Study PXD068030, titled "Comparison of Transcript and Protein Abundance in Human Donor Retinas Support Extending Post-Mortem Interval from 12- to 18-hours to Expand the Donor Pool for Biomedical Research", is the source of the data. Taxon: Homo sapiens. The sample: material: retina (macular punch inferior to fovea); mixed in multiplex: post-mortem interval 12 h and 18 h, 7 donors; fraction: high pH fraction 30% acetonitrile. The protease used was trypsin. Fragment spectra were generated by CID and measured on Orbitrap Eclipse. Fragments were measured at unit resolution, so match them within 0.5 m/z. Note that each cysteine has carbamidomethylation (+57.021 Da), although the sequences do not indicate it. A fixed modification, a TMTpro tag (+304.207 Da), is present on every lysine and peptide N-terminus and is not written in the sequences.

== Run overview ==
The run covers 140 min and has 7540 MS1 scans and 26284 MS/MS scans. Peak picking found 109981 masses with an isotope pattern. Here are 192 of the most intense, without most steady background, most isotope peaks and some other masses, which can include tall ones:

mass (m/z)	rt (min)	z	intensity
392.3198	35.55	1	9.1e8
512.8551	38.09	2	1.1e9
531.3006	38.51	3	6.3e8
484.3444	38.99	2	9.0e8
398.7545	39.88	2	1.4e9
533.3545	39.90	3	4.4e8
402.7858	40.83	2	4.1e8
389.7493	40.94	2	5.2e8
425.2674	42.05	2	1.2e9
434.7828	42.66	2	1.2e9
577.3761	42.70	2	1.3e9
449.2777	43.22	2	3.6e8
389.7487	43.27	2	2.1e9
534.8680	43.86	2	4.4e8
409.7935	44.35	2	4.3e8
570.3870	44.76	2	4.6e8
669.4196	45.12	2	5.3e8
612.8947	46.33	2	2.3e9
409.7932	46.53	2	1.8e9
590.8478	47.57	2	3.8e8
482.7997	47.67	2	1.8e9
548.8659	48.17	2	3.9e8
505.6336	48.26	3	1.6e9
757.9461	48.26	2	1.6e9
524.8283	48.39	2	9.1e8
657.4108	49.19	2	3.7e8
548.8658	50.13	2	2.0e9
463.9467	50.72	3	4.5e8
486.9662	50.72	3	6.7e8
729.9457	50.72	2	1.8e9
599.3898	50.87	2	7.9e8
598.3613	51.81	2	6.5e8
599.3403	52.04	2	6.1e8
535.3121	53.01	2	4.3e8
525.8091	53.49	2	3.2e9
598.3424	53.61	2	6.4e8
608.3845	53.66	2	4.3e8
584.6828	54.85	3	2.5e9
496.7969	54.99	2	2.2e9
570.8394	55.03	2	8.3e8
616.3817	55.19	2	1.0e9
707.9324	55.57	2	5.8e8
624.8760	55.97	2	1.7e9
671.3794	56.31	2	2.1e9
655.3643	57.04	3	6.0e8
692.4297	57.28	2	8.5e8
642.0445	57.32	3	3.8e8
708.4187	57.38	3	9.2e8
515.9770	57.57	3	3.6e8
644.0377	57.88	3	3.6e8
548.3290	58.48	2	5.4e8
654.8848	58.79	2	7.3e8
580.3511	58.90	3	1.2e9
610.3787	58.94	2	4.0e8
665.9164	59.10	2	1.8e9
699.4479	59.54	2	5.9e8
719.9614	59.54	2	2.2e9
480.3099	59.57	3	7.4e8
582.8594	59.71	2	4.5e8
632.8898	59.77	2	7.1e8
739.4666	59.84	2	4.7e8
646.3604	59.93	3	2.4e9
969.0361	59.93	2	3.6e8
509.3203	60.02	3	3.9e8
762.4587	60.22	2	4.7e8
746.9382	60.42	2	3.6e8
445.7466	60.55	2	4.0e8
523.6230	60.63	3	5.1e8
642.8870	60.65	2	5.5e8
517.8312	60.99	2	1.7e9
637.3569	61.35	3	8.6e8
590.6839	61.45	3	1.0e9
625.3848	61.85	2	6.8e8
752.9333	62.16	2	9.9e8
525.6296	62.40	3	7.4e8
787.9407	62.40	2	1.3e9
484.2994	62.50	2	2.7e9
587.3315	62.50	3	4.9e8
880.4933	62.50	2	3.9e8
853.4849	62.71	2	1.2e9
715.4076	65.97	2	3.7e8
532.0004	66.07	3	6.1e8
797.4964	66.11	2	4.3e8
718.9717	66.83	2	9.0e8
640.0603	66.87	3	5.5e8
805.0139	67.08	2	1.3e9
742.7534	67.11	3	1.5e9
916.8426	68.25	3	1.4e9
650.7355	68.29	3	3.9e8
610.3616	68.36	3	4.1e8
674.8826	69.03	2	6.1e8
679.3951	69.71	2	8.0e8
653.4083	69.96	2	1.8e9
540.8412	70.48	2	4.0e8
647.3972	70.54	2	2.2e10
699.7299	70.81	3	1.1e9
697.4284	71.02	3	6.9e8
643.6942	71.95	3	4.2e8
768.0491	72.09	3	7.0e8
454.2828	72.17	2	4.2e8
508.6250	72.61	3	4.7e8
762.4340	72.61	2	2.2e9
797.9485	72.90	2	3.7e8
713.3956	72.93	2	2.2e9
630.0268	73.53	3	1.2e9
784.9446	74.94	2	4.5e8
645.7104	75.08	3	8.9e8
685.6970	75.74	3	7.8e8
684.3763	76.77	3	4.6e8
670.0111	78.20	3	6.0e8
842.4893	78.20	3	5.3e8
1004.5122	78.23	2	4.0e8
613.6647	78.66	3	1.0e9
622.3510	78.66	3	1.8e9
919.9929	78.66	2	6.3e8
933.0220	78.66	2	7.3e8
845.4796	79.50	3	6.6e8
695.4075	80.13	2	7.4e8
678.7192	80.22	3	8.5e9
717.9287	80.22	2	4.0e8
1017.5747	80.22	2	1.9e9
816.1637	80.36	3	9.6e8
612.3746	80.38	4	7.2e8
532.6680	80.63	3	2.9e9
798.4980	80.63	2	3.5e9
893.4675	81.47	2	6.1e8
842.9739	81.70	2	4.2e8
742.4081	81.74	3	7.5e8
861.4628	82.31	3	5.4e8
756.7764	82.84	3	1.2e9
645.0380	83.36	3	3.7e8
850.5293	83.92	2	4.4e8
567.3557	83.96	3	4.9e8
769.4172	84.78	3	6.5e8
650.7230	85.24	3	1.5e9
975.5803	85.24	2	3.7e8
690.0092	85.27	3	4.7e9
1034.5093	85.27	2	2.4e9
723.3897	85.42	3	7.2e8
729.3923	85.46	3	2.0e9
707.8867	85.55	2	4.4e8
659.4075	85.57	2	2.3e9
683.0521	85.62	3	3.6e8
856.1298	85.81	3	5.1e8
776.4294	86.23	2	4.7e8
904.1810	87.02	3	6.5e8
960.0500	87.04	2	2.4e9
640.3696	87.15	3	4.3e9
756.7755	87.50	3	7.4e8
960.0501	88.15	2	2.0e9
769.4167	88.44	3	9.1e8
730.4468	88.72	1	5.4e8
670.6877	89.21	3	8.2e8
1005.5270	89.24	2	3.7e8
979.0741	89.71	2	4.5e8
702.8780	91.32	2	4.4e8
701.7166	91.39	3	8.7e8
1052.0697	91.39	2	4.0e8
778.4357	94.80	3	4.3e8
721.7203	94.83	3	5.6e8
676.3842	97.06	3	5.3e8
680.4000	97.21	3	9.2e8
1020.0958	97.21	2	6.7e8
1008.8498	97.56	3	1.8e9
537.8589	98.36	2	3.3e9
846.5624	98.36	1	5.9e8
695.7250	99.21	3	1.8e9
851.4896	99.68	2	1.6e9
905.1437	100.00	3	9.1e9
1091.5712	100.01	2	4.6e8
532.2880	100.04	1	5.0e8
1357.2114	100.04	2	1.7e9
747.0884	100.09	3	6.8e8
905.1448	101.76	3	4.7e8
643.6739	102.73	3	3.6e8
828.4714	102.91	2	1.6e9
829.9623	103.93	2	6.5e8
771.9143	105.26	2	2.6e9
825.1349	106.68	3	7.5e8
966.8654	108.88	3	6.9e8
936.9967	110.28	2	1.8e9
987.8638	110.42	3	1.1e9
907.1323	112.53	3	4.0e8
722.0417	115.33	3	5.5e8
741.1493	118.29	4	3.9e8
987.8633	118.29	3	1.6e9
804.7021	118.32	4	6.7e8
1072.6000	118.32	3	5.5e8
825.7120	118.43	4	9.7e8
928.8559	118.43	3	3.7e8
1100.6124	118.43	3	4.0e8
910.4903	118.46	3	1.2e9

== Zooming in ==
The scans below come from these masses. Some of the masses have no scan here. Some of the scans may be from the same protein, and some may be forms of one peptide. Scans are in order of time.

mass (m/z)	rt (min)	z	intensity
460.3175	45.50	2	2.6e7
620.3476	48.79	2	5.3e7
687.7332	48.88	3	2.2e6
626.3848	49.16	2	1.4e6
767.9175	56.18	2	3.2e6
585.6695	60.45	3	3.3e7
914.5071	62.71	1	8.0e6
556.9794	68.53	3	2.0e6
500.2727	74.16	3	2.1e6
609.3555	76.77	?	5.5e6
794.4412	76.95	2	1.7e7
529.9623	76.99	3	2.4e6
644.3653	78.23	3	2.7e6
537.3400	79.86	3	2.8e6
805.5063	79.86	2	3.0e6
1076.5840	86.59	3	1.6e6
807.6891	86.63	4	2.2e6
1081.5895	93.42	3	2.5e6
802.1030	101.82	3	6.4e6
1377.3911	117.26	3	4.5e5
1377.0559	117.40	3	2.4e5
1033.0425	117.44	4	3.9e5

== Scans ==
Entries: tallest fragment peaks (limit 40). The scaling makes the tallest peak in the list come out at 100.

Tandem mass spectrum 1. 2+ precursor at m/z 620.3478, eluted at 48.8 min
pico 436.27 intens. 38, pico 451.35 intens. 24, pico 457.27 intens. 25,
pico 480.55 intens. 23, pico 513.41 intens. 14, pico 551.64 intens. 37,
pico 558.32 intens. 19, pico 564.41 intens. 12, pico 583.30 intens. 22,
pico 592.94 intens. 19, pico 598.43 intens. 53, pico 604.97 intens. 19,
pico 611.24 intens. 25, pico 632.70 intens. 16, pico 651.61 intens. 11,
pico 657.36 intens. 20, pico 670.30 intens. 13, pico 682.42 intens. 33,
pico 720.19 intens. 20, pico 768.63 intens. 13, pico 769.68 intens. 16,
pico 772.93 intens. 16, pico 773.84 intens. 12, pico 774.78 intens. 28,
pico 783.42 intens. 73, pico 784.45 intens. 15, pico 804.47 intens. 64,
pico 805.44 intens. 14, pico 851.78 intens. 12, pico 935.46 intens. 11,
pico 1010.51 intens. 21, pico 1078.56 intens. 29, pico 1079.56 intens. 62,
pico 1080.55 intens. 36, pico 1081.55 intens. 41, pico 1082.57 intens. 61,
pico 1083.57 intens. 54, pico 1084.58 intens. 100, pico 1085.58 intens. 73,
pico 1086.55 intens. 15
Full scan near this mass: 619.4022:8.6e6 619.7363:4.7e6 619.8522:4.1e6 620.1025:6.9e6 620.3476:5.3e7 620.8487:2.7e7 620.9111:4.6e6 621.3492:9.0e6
Identified fragments:
* 457.27 = y5
* 558.32 = y6 +T
* 657.36 = y7 +V
* 804.47 = y8 +F
* 436.27 = b1 +M
* 583.30 = b2 +F
* 682.42 = b3 +V
* 783.42 = b4 +T
* 611.24 = p-H2O^2+
* 784.45 = b4 isotope
* 805.44 = y8 isotope
Peptide call: MFVTPGAGR
Match probability: 0.95

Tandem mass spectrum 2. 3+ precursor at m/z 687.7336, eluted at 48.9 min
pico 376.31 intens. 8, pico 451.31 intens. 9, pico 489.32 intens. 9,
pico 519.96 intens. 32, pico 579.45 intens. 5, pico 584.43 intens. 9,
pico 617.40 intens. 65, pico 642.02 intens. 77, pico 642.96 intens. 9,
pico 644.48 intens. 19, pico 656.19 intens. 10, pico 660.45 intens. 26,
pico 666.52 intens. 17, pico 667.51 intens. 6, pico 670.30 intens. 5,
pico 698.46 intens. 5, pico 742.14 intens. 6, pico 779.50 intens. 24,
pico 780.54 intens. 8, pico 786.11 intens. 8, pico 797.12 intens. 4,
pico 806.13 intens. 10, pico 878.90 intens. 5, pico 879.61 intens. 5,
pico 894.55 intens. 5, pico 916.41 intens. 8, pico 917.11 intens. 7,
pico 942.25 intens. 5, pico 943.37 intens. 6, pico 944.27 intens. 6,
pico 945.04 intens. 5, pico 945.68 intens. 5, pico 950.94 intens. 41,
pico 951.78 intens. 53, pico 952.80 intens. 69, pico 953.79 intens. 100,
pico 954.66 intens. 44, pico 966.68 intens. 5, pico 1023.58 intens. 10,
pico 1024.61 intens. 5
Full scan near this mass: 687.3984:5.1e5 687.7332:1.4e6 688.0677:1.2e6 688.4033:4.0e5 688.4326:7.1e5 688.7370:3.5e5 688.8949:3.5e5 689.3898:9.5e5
Identified fragments:
* 451.31 = y1 +K
* 579.45 = y2 +Q
* 666.52 = y3 +S
* 779.50 = y4 +I
* 894.55 = y5 +D
* 1023.58 = y6 +E
* 786.11 = y8^2+ +KD
* 519.96 = b3^2+ +WKD
* 584.43 = b4^2+ +E
* 642.02 = b5^2+ +D
* 698.46 = b6^2+ +I
* 742.14 = b7^2+ +S
* 806.13 = b8^2+ +Q
* 797.12 = b8-H2O^2+
* 667.51 = y3 isotope
* 780.54 = y4 isotope
* 1024.61 = y6 isotope
Peptide call: WKDEDISQK
Match probability: 0.99

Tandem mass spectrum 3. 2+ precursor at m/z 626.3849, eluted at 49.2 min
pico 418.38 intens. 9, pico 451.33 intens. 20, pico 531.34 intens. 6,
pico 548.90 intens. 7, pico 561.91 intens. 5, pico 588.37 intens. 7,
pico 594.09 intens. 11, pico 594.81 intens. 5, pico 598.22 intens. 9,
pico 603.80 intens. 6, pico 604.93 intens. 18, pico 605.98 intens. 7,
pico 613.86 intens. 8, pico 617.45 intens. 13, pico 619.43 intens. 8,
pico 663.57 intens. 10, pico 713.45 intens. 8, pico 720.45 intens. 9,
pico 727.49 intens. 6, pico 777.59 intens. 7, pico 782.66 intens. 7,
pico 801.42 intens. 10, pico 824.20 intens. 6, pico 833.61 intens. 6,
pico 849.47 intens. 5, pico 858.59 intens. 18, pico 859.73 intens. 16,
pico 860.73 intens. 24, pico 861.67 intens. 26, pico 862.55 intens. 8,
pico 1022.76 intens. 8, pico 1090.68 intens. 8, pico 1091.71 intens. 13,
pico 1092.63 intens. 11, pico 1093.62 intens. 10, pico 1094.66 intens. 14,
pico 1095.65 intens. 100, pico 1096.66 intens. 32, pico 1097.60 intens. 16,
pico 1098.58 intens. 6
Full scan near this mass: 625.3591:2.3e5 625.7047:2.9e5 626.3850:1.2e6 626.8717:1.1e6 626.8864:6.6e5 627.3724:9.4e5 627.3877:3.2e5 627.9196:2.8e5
Identified fragments: no ion series assigned
Peptide call: unknown

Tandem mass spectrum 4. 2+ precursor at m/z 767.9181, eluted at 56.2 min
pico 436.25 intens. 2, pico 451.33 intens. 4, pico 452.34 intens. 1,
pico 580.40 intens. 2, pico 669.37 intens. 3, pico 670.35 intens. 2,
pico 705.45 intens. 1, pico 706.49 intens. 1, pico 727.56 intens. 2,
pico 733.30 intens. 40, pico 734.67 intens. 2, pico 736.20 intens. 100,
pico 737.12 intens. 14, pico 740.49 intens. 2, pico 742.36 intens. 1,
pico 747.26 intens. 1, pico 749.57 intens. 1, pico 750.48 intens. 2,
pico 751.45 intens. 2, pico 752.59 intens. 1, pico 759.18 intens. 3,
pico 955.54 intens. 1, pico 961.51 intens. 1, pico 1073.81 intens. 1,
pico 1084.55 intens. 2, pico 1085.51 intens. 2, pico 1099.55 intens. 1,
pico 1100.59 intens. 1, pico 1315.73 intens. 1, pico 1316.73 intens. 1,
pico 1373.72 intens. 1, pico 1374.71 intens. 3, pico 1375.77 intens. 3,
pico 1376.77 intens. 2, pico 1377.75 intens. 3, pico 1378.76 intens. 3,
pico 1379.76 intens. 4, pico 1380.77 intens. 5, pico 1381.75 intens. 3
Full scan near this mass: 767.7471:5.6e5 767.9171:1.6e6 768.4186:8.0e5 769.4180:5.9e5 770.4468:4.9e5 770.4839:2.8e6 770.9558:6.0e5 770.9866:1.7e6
Identified fragments:
* 451.33 = y1 +K
* 580.40 = y2 +E
* 1084.55 = b6
* 759.18 = p-H2O^2+
* 452.34 = y1 isotope
* 1085.51 = b6 isotope
Peptide call: MSM[Oxidation]VWEK
Match probability: 0.80
Not ruled out: M[Oxidation]SMVWEK (prob. 0.05)
Localization is not certain.

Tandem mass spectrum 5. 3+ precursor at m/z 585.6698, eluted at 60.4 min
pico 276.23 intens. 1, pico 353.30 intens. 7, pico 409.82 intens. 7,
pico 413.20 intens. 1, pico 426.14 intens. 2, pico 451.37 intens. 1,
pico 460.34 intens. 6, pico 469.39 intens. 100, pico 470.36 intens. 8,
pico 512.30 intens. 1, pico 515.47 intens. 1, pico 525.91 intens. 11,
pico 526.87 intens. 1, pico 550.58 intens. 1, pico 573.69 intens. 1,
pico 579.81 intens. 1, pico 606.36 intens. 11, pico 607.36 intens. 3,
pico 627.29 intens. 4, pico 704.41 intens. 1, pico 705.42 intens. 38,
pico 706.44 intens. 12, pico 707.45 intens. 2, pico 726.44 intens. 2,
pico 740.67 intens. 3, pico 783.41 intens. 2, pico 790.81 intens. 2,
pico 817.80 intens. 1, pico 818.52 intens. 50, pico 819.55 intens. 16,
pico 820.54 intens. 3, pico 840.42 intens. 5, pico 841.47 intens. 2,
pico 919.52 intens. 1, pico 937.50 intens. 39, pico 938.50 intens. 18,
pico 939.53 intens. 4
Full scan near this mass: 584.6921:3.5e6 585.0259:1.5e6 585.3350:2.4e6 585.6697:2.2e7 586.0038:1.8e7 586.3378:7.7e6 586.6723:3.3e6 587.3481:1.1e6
Identified fragments:
* 627.29 = y5
* 783.41 = y7 +GV
* 840.42 = y8 +G
* 937.50 = y9 +P
* 469.39 = y9^2+
* 525.91 = y10^2+ +L
* 606.36 = b3 +GLM
* 705.42 = b4 +V
* 353.30 = b4^2+
* 818.52 = b5 +L
* 409.82 = b5^2+
* 740.67 = b12^2+
* 460.34 = y9-H2O^2+
* 607.36 = b3 isotope
* 706.44 = b4 isotope
* 819.55 = b5 isotope
* 841.47 = y8 isotope
* 938.50 = y9 isotope
Peptide call: GLMVLPGGVDVHTR
Match probability: 0.99

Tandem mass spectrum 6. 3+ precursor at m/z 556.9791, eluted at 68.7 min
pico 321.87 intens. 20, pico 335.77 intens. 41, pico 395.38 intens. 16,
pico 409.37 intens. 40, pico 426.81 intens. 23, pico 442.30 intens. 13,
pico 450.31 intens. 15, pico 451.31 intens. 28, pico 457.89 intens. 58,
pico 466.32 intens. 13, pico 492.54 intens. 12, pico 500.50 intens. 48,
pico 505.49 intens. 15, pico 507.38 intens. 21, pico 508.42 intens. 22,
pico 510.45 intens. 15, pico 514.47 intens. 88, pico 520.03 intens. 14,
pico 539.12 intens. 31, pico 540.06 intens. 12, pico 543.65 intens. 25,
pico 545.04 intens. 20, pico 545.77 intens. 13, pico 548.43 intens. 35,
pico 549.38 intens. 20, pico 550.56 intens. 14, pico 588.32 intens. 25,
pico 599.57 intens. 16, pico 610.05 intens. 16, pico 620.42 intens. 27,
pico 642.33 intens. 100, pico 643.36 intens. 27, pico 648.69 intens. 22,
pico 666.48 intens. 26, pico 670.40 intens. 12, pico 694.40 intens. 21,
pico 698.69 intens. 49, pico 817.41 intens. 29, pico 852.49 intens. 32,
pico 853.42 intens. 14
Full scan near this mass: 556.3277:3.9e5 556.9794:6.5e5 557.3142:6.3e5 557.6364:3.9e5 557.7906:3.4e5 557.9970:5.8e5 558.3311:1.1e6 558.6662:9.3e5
Identified fragments:
* 321.87 = y5^2+
* 852.49 = y7 +PI
* 426.81 = y7^2+
* 500.50 = y8^2+ +F
* 442.30 = b1 +H
* 670.40 = b3 +ID
* 335.77 = b3^2+
* 817.41 = b4 +F
* 409.37 = b4^2+
* 457.89 = b5^2+ +P
* 514.47 = b6^2+ +I
* 505.49 = b6-H2O^2+
* 642.33 = y5 or a3
* 853.42 = y7 isotope
Peptide call: HIDFPIPCPLR
Match probability: 0.99

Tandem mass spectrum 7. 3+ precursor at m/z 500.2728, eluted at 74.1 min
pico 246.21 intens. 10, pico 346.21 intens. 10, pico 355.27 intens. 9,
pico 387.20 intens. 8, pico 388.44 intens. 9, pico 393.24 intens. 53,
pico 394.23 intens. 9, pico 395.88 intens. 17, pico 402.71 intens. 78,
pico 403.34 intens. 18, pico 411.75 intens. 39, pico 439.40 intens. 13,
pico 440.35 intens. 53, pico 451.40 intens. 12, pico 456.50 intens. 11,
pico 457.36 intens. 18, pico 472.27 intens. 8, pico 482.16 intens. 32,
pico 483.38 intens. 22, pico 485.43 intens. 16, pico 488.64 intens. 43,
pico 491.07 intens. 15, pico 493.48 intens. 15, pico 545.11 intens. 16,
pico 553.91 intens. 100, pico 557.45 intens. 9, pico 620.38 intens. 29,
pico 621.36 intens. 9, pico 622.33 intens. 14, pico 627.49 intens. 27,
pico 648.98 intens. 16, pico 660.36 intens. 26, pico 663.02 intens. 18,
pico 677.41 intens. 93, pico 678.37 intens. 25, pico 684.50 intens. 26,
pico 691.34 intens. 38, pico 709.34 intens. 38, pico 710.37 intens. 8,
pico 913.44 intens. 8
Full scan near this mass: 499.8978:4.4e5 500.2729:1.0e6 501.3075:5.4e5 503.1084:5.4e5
Identified fragments:
* 246.21 = y2 +AR
* 393.24 = y3 +F
* 620.38 = y5 +NL
* 677.41 = y6 +G
* 395.88 = y7^2+ +L
* 439.40 = y8^2+ +S
* 622.33 = b3 +MDA
* 709.34 = b4 +S
* 411.75 = b5^2+ +L
* 440.35 = b6^2+ +G
* 553.91 = b8^2+ +NL
* 627.49 = b9^2+ +F
* 663.02 = b10^2+ +A
* 691.34 = b4-H2O
* 402.71 = b5-H2O^2+
* 394.23 = y3 isotope
* 621.36 = y5 isotope
* 678.37 = y6 isotope
* 710.37 = b4 isotope
Peptide call: MDASLGNLFAR
Match probability: 0.99

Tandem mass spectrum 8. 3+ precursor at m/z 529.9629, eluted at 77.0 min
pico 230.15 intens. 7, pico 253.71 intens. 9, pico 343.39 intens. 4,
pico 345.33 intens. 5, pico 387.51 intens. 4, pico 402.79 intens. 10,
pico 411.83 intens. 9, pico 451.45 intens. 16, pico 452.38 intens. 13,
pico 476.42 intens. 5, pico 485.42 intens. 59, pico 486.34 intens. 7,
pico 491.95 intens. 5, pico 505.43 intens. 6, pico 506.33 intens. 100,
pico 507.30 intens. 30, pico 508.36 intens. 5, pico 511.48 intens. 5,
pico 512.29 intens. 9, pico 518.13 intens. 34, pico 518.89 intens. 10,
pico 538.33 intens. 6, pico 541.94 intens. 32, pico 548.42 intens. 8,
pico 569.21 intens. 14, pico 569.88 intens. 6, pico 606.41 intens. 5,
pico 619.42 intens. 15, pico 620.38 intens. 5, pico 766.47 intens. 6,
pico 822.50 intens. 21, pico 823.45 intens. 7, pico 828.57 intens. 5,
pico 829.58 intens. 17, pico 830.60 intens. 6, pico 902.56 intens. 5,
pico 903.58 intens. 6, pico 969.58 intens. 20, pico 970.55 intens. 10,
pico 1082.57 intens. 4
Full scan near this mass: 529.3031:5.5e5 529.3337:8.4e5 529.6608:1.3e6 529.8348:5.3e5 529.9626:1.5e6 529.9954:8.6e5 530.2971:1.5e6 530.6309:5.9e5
Identified fragments:
* 506.33 = y4
* 619.42 = y5 +I
* 766.47 = y6 +F
* 491.95 = y8^2+ +TD
* 505.43 = b2 +SI
* 606.41 = b3 +T
* 822.50 = b5 +TD
* 411.83 = b5^2+
* 969.58 = b6 +F
* 485.42 = b6^2+
* 1082.57 = b7 +I
* 541.94 = b7^2+
* 402.79 = b5-H2O^2+
* 476.42 = b6-H2O^2+
* 507.30 = y4 isotope
* 620.38 = y5 isotope
* 823.45 = b5 isotope
* 970.55 = b6 isotope
Peptide call: SITTDFIPSFR
Match probability: 0.99

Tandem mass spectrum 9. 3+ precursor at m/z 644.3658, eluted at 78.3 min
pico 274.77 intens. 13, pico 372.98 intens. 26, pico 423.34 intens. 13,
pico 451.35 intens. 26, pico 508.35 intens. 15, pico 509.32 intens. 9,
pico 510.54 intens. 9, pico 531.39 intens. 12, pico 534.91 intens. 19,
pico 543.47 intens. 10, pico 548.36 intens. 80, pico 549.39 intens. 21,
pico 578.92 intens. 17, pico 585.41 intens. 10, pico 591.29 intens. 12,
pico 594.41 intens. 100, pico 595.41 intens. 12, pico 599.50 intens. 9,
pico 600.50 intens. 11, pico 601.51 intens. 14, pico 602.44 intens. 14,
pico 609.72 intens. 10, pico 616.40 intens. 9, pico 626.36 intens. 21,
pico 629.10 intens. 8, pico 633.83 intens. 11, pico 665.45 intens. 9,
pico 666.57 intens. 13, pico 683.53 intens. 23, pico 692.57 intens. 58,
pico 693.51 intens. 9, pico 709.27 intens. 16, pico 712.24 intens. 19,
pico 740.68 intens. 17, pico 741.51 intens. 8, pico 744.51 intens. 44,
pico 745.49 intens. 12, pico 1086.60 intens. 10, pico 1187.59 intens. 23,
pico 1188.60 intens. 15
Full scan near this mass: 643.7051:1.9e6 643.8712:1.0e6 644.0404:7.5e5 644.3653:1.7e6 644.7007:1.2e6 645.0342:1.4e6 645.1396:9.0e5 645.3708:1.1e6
Identified fragments:
* 451.35 = y1 +K
* 548.36 = y2 +P
* 274.77 = y2^2+
* 744.51 = y4 +PV
* 372.98 = y4^2+
* 423.34 = y5^2+ +T
* 1086.60 = b7
* 1187.59 = b8 +T
* 594.41 = b8^2+
* 692.57 = b10^2+ +PV
* 534.91 = b7-H2O^2+
* 585.41 = b8-H2O^2+
* 633.83 = b9-H2O^2+
* 531.39 = y2-NH3 or y7-H2O^2+
* 549.39 = y2 isotope
* 745.49 = y4 isotope
* 1188.60 = b8 isotope
Peptide call: DFGDLSFTPVPK
Match probability: 0.90

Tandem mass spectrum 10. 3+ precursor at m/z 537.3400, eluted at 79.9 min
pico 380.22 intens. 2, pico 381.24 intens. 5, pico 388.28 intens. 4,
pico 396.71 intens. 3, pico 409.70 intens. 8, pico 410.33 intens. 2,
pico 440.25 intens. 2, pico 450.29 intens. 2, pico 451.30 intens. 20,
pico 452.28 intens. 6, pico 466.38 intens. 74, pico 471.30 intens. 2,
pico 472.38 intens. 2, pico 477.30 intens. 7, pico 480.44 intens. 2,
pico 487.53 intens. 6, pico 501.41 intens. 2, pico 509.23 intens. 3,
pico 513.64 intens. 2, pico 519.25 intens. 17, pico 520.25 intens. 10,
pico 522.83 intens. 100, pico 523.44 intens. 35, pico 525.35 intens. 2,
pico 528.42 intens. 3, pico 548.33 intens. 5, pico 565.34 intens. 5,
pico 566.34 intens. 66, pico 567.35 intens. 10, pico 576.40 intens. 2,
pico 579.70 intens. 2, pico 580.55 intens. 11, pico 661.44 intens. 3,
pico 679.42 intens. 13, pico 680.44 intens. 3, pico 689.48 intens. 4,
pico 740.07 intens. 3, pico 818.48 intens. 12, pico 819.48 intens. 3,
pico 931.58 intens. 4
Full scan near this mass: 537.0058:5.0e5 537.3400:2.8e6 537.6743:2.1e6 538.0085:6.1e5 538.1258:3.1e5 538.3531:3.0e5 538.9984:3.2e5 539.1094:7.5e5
Identified fragments:
* 451.30 = y1 +K
* 566.34 = y2 +D
* 679.42 = y3 +L
* 396.71 = y4^2+ +L
* 576.40 = b3 +SLA
* 689.48 = b4 +I
* 818.48 = b5 +E
* 409.70 = b5^2+
* 931.58 = b6 +L
* 466.38 = b6^2+
* 522.83 = b7^2+ +L
* 580.55 = b8^2+ +D
* 661.44 = y3-H2O
* 477.30 = a2
* 567.35 = y2 isotope
* 680.44 = y3 isotope
* 819.48 = b5 isotope
Peptide call: SLAIELLDK
Match probability: 0.98

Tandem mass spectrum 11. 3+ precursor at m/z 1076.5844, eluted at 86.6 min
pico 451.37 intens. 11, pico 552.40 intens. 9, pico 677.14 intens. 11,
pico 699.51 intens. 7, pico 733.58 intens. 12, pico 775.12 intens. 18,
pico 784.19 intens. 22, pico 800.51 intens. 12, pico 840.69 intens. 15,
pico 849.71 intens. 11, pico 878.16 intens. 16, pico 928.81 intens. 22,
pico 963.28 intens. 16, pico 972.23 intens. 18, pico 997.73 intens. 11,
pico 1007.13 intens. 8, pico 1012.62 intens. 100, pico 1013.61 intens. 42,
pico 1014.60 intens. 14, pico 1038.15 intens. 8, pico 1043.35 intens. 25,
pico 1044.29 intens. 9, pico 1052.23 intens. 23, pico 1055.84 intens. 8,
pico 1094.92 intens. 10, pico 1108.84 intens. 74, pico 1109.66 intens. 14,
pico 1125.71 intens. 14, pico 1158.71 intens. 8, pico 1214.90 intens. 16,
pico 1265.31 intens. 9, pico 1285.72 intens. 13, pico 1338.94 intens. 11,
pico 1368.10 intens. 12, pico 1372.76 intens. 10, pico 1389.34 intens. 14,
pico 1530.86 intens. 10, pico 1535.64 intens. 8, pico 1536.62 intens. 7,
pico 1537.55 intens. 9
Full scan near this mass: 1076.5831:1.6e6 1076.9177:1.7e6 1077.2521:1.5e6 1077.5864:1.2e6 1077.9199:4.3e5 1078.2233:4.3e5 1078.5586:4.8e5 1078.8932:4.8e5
Identified fragments:
* 451.37 = y1 +K
* 552.40 = y2 +T
* 699.51 = y3 +F
* 800.51 = y4 +T
* 1012.62 = y6 +PD
* 1125.71 = y7 +L
* 1285.72 = y8 +C
* 1372.76 = y9 +S
* 1530.86 = y11 +GT
* 677.14 = b10^2+
* 733.58 = b11^2+ +L
* 784.19 = b12^2+ +T
* 849.71 = b13^2+ +M
* 878.16 = b14^2+ +G
* 928.81 = b15^2+ +T
* 972.23 = b16^2+ +S
* 1052.23 = b17^2+ +C
* 1108.84 = b18^2+ +L
* 1214.90 = b20^2+ +PD
* 1265.31 = b21^2+ +T
* 1338.94 = b22^2+ +F
* 1389.34 = b23^2+ +T
* 775.12 = b12-H2O^2+
* 840.69 = b13-H2O^2+
* 963.28 = b16-H2O^2+
* 1013.61 = y6 isotope
Peptide call: LRPAAAPLEELTMGTSCLPDTFTK
Match probability: 0.99

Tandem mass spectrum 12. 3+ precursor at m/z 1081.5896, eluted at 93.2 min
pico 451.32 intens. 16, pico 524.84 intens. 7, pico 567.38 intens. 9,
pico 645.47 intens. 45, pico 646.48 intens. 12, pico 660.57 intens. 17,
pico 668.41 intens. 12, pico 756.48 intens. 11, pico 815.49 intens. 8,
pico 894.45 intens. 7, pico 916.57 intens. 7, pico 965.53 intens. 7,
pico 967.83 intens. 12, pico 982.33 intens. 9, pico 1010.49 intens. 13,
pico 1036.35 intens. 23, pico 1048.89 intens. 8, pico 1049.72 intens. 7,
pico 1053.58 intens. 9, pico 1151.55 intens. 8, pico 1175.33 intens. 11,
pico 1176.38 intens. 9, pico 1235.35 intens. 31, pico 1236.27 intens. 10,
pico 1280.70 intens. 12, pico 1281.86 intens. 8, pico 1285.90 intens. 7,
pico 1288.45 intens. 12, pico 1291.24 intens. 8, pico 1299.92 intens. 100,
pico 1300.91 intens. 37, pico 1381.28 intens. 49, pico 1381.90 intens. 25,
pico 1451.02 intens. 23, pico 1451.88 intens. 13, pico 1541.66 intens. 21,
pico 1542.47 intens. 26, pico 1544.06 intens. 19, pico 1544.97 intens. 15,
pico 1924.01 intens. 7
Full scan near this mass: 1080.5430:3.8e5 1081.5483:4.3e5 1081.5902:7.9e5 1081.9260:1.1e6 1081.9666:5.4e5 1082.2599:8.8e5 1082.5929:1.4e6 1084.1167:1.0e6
Identified fragments:
* 451.32 = y1 +K
* 645.47 = y3 +PP
* 660.57 = y6^2+ +LKE
* 982.33 = y11^2+
* 1175.33 = y14^2+ +SWL
* 1288.45 = y16^2+ +PE
* 668.41 = b3 +SEF
* 894.45 = b5 +PE
* 1280.70 = b8 +SWL
* 1924.01 = b13
* 1235.35 = b15^2+ +LK
* 1299.92 = b16^2+ +E
* 756.48 = y4-H2O
* 1010.49 = b14-H2O^2+ or b14-NH3^2+
* 646.48 = y3 isotope
* 1281.86 = b8 isotope
Peptide call: SEFPESWLWNVEDLKEPPK
Match probability: 0.90

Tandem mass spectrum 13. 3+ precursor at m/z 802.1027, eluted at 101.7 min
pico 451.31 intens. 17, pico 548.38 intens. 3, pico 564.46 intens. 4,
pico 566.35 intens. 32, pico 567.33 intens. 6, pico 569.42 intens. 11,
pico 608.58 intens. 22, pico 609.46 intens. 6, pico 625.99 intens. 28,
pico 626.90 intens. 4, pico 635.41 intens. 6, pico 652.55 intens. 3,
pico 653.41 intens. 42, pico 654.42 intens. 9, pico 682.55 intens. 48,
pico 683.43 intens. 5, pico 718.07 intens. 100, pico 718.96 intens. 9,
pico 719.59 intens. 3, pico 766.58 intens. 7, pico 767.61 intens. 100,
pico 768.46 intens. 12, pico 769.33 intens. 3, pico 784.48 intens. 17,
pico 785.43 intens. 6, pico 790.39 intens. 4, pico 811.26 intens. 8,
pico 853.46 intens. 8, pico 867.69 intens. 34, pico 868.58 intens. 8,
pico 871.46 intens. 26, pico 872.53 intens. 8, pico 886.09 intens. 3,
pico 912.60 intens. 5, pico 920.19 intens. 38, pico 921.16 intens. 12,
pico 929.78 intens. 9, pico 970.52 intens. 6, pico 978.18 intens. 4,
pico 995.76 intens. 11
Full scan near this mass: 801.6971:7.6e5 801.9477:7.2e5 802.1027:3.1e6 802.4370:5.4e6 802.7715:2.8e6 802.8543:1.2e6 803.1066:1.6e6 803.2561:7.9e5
Identified fragments:
* 451.31 = y1 +K
* 566.35 = y2 +D
* 653.41 = y3 +S
* 784.48 = y4 +M
* 871.46 = y5 +S
* 970.52 = y6 +V
* 625.99 = b8^2+
* 682.55 = b9^2+ +L
* 718.07 = b10^2+ +A
* 767.61 = b11^2+ +V
* 920.19 = b14^2+ +SMS
* 548.38 = y2-H2O
* 635.41 = y3-H2O
* 853.46 = y5-H2O
* 867.69 = b13-H2O^2+
* 567.33 = y2 isotope
* 654.42 = y3 isotope
* 785.43 = y4 isotope
* 872.53 = y5 isotope
Peptide call: DSITTWEILAVSMSDK
Match probability: 0.90

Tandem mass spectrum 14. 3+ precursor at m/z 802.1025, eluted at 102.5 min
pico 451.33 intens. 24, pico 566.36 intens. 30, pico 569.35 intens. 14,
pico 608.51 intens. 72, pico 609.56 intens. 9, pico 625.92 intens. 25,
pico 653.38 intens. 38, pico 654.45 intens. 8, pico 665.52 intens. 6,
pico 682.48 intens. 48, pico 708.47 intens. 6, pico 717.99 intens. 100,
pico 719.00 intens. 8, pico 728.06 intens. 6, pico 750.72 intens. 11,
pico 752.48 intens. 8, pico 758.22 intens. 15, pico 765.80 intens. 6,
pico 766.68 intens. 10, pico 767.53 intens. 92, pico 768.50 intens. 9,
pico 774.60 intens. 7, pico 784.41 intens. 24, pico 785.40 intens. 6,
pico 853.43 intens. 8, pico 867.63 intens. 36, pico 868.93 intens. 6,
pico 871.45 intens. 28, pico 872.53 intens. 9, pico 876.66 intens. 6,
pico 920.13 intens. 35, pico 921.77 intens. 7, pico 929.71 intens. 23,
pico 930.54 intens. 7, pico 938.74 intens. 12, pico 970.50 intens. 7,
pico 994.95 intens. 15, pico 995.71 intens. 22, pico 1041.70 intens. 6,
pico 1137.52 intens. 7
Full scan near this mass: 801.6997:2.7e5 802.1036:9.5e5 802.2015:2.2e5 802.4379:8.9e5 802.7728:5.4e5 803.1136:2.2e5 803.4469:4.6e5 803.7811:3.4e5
Same precursor as scan 13. The peaks in common include that scan's b11^2+, b14^2+, y1, y2, y3, y4, y5 and y6.
Identified fragments:
* 451.33 = y1 +K
* 566.36 = y2 +D
* 653.38 = y3 +S
* 784.41 = y4 +M
* 871.45 = y5 +S
* 970.50 = y6 +V
* 1041.70 = y7 +A
* 1137.52 = b7
* 682.48 = b9^2+ +IL
* 717.99 = b10^2+ +A
* 767.53 = b11^2+ +V
* 876.66 = b13^2+ +SM
* 920.13 = b14^2+ +S
* 853.43 = y5-H2O
* 867.63 = b13-H2O^2+
* 654.45 = y3 isotope
* 785.40 = y4 isotope
* 872.53 = y5 isotope
Peptide call: DSITTWEILAVSMSDK
Match probability: 0.99

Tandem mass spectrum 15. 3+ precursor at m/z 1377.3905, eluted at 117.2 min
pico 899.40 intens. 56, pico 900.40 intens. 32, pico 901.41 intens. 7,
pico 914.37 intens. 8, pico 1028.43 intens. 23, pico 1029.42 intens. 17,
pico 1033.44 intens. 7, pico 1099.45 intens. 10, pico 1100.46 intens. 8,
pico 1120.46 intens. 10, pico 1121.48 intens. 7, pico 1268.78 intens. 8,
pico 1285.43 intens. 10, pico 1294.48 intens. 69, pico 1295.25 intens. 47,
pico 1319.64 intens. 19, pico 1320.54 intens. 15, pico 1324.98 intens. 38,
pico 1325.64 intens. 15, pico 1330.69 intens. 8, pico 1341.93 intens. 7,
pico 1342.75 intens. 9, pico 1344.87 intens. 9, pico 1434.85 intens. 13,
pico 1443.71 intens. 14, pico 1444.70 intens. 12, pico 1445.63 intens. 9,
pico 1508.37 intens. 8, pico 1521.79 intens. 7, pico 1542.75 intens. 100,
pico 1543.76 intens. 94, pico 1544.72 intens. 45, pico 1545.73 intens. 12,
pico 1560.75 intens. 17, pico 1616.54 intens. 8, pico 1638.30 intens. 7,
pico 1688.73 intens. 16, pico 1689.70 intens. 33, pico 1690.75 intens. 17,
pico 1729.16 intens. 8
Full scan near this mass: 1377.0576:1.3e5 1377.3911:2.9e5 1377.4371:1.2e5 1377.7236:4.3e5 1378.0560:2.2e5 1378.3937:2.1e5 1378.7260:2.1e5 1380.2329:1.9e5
Identified fragments:
* 899.40 = y9
* 1028.43 = y10 +E
* 1099.45 = y11 +A
* 1319.64 = y13 +GY
* 1560.75 = y15 +LQ
* 1294.48 = y25^2+
* 1033.44 = b7
* 1120.46 = b8 +S
* 1330.69 = b10 +PL
* 1443.71 = b11 +L
* 1542.75 = b12 +V
* 1341.93 = b23^2+
* 1729.16 = b30^2+
* 900.40 = y9 isotope
* 1100.46 = y11 isotope
* 1121.48 = b8 isotope
* 1320.54 = y13 isotope
* 1444.70 = b11 isotope
* 1543.76 = b12 isotope
Peptide call: TEPLCGASPLLVPGDPYSVVVLLQGYAEPEGVGDAVR selected as M+1
Match probability: 0.90

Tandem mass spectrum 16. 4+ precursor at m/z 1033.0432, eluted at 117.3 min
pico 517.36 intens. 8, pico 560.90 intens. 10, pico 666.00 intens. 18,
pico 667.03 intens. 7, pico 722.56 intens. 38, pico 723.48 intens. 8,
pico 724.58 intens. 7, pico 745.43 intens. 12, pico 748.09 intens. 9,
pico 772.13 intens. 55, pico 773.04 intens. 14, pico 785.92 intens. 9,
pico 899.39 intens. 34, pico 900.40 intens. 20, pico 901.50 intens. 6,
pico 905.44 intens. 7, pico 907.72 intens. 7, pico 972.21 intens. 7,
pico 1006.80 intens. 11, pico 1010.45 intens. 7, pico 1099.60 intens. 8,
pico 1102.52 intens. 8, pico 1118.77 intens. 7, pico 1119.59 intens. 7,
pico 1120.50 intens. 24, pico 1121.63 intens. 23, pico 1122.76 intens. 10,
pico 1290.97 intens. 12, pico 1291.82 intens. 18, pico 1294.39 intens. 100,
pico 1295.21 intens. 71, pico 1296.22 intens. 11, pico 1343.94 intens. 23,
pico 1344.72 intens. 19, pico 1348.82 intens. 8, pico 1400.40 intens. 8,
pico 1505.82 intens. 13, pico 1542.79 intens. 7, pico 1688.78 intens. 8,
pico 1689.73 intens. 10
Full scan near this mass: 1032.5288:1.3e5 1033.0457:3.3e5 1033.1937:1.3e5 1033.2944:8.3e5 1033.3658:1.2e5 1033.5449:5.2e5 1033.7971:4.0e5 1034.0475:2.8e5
Identified fragments:
* 899.39 = y9
* 1099.60 = y11 +AE
* 1294.39 = y25^2+
* 1343.94 = y26^2+ +V
* 1400.40 = y27^2+ +L
* 745.43 = b4
* 905.44 = b5 +C
* 1120.50 = b8 +GAS
* 560.90 = b8^2+
* 666.00 = b10^2+ +PL
* 722.56 = b11^2+ +L
* 772.13 = b12^2+ +V
* 1010.45 = y10-H2O
* 517.36 = y5 or b2-H2O
* 900.40 = y9 isotope
Peptide call: TEPLCGASPLLVPGDPYSVVVLLQGYAEPEGVGDAVR
Match probability: 0.90

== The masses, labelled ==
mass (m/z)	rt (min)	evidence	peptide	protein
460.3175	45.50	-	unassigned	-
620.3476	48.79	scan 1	MFVTPGAGR	DPYSL4
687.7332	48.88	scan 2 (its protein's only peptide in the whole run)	WKDEDISQK	HCCS (rests on one peptide)
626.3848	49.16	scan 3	unassigned	-
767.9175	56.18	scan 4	MSM[Oxidation]VWEK (site uncertain)	DPYSL4
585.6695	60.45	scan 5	GLMVLPGGVDVHTR	DPYSL4
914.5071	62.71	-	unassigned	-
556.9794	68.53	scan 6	HIDFPIPCPLR	MAP4K3
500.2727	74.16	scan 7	MDASLGNLFAR	FAM3C
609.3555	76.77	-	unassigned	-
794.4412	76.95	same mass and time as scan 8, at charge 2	SITTDFIPSFR	C3
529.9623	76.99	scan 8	SITTDFIPSFR	C3
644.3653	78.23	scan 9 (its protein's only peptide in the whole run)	DFGDLSFTPVPK	ARG2 (rests on one peptide)
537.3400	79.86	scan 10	SLAIELLDK	MAP4K3
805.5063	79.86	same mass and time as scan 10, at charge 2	SLAIELLDK	MAP4K3
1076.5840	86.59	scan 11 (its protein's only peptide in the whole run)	LRPAAAPLEELTMGTSCLPDTFTK	GTF3C1 (rests on one peptide)
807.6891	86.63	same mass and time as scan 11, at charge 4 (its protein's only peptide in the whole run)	LRPAAAPLEELTMGTSCLPDTFTK	GTF3C1 (rests on one peptide)
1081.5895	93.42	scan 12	SEFPESWLWNVEDLKEPPK	C3
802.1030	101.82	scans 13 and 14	DSITTWEILAVSMSDK	C3
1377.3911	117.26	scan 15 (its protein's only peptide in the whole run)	TEPLCGASPLLVPGDPYSVVVLLQGYAEPEGVGDAVR selected as M+1	MBLAC1 (rests on one peptide)
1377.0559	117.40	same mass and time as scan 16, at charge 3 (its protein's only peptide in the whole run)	TEPLCGASPLLVPGDPYSVVVLLQGYAEPEGVGDAVR	MBLAC1 (rests on one peptide)
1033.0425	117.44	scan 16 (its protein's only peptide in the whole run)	TEPLCGASPLLVPGDPYSVVVLLQGYAEPEGVGDAVR	MBLAC1 (rests on one peptide)

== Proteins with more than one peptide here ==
- Scans 1, 4 and 5: 3 peptides of Dihydropyrimidinase-related protein 4 (DPYSL4, O14531). These scans cover residues 62-75, 362-368 and 459-467 of its 572 residues.
- Scans 6 and 10: 2 peptides of Mitogen-activated protein kinase kinase kinase kinase 3 (MAP4K3, Q8IVH8). These scans cover residues 280-288 and 713-723 of its 894 residues.
- Scans 8, 12, 13 and 14: 3 peptides of Complement C3 (C3, P01024). These scans cover residues 520-530, 765-783 and 797-812 of its 1663 residues.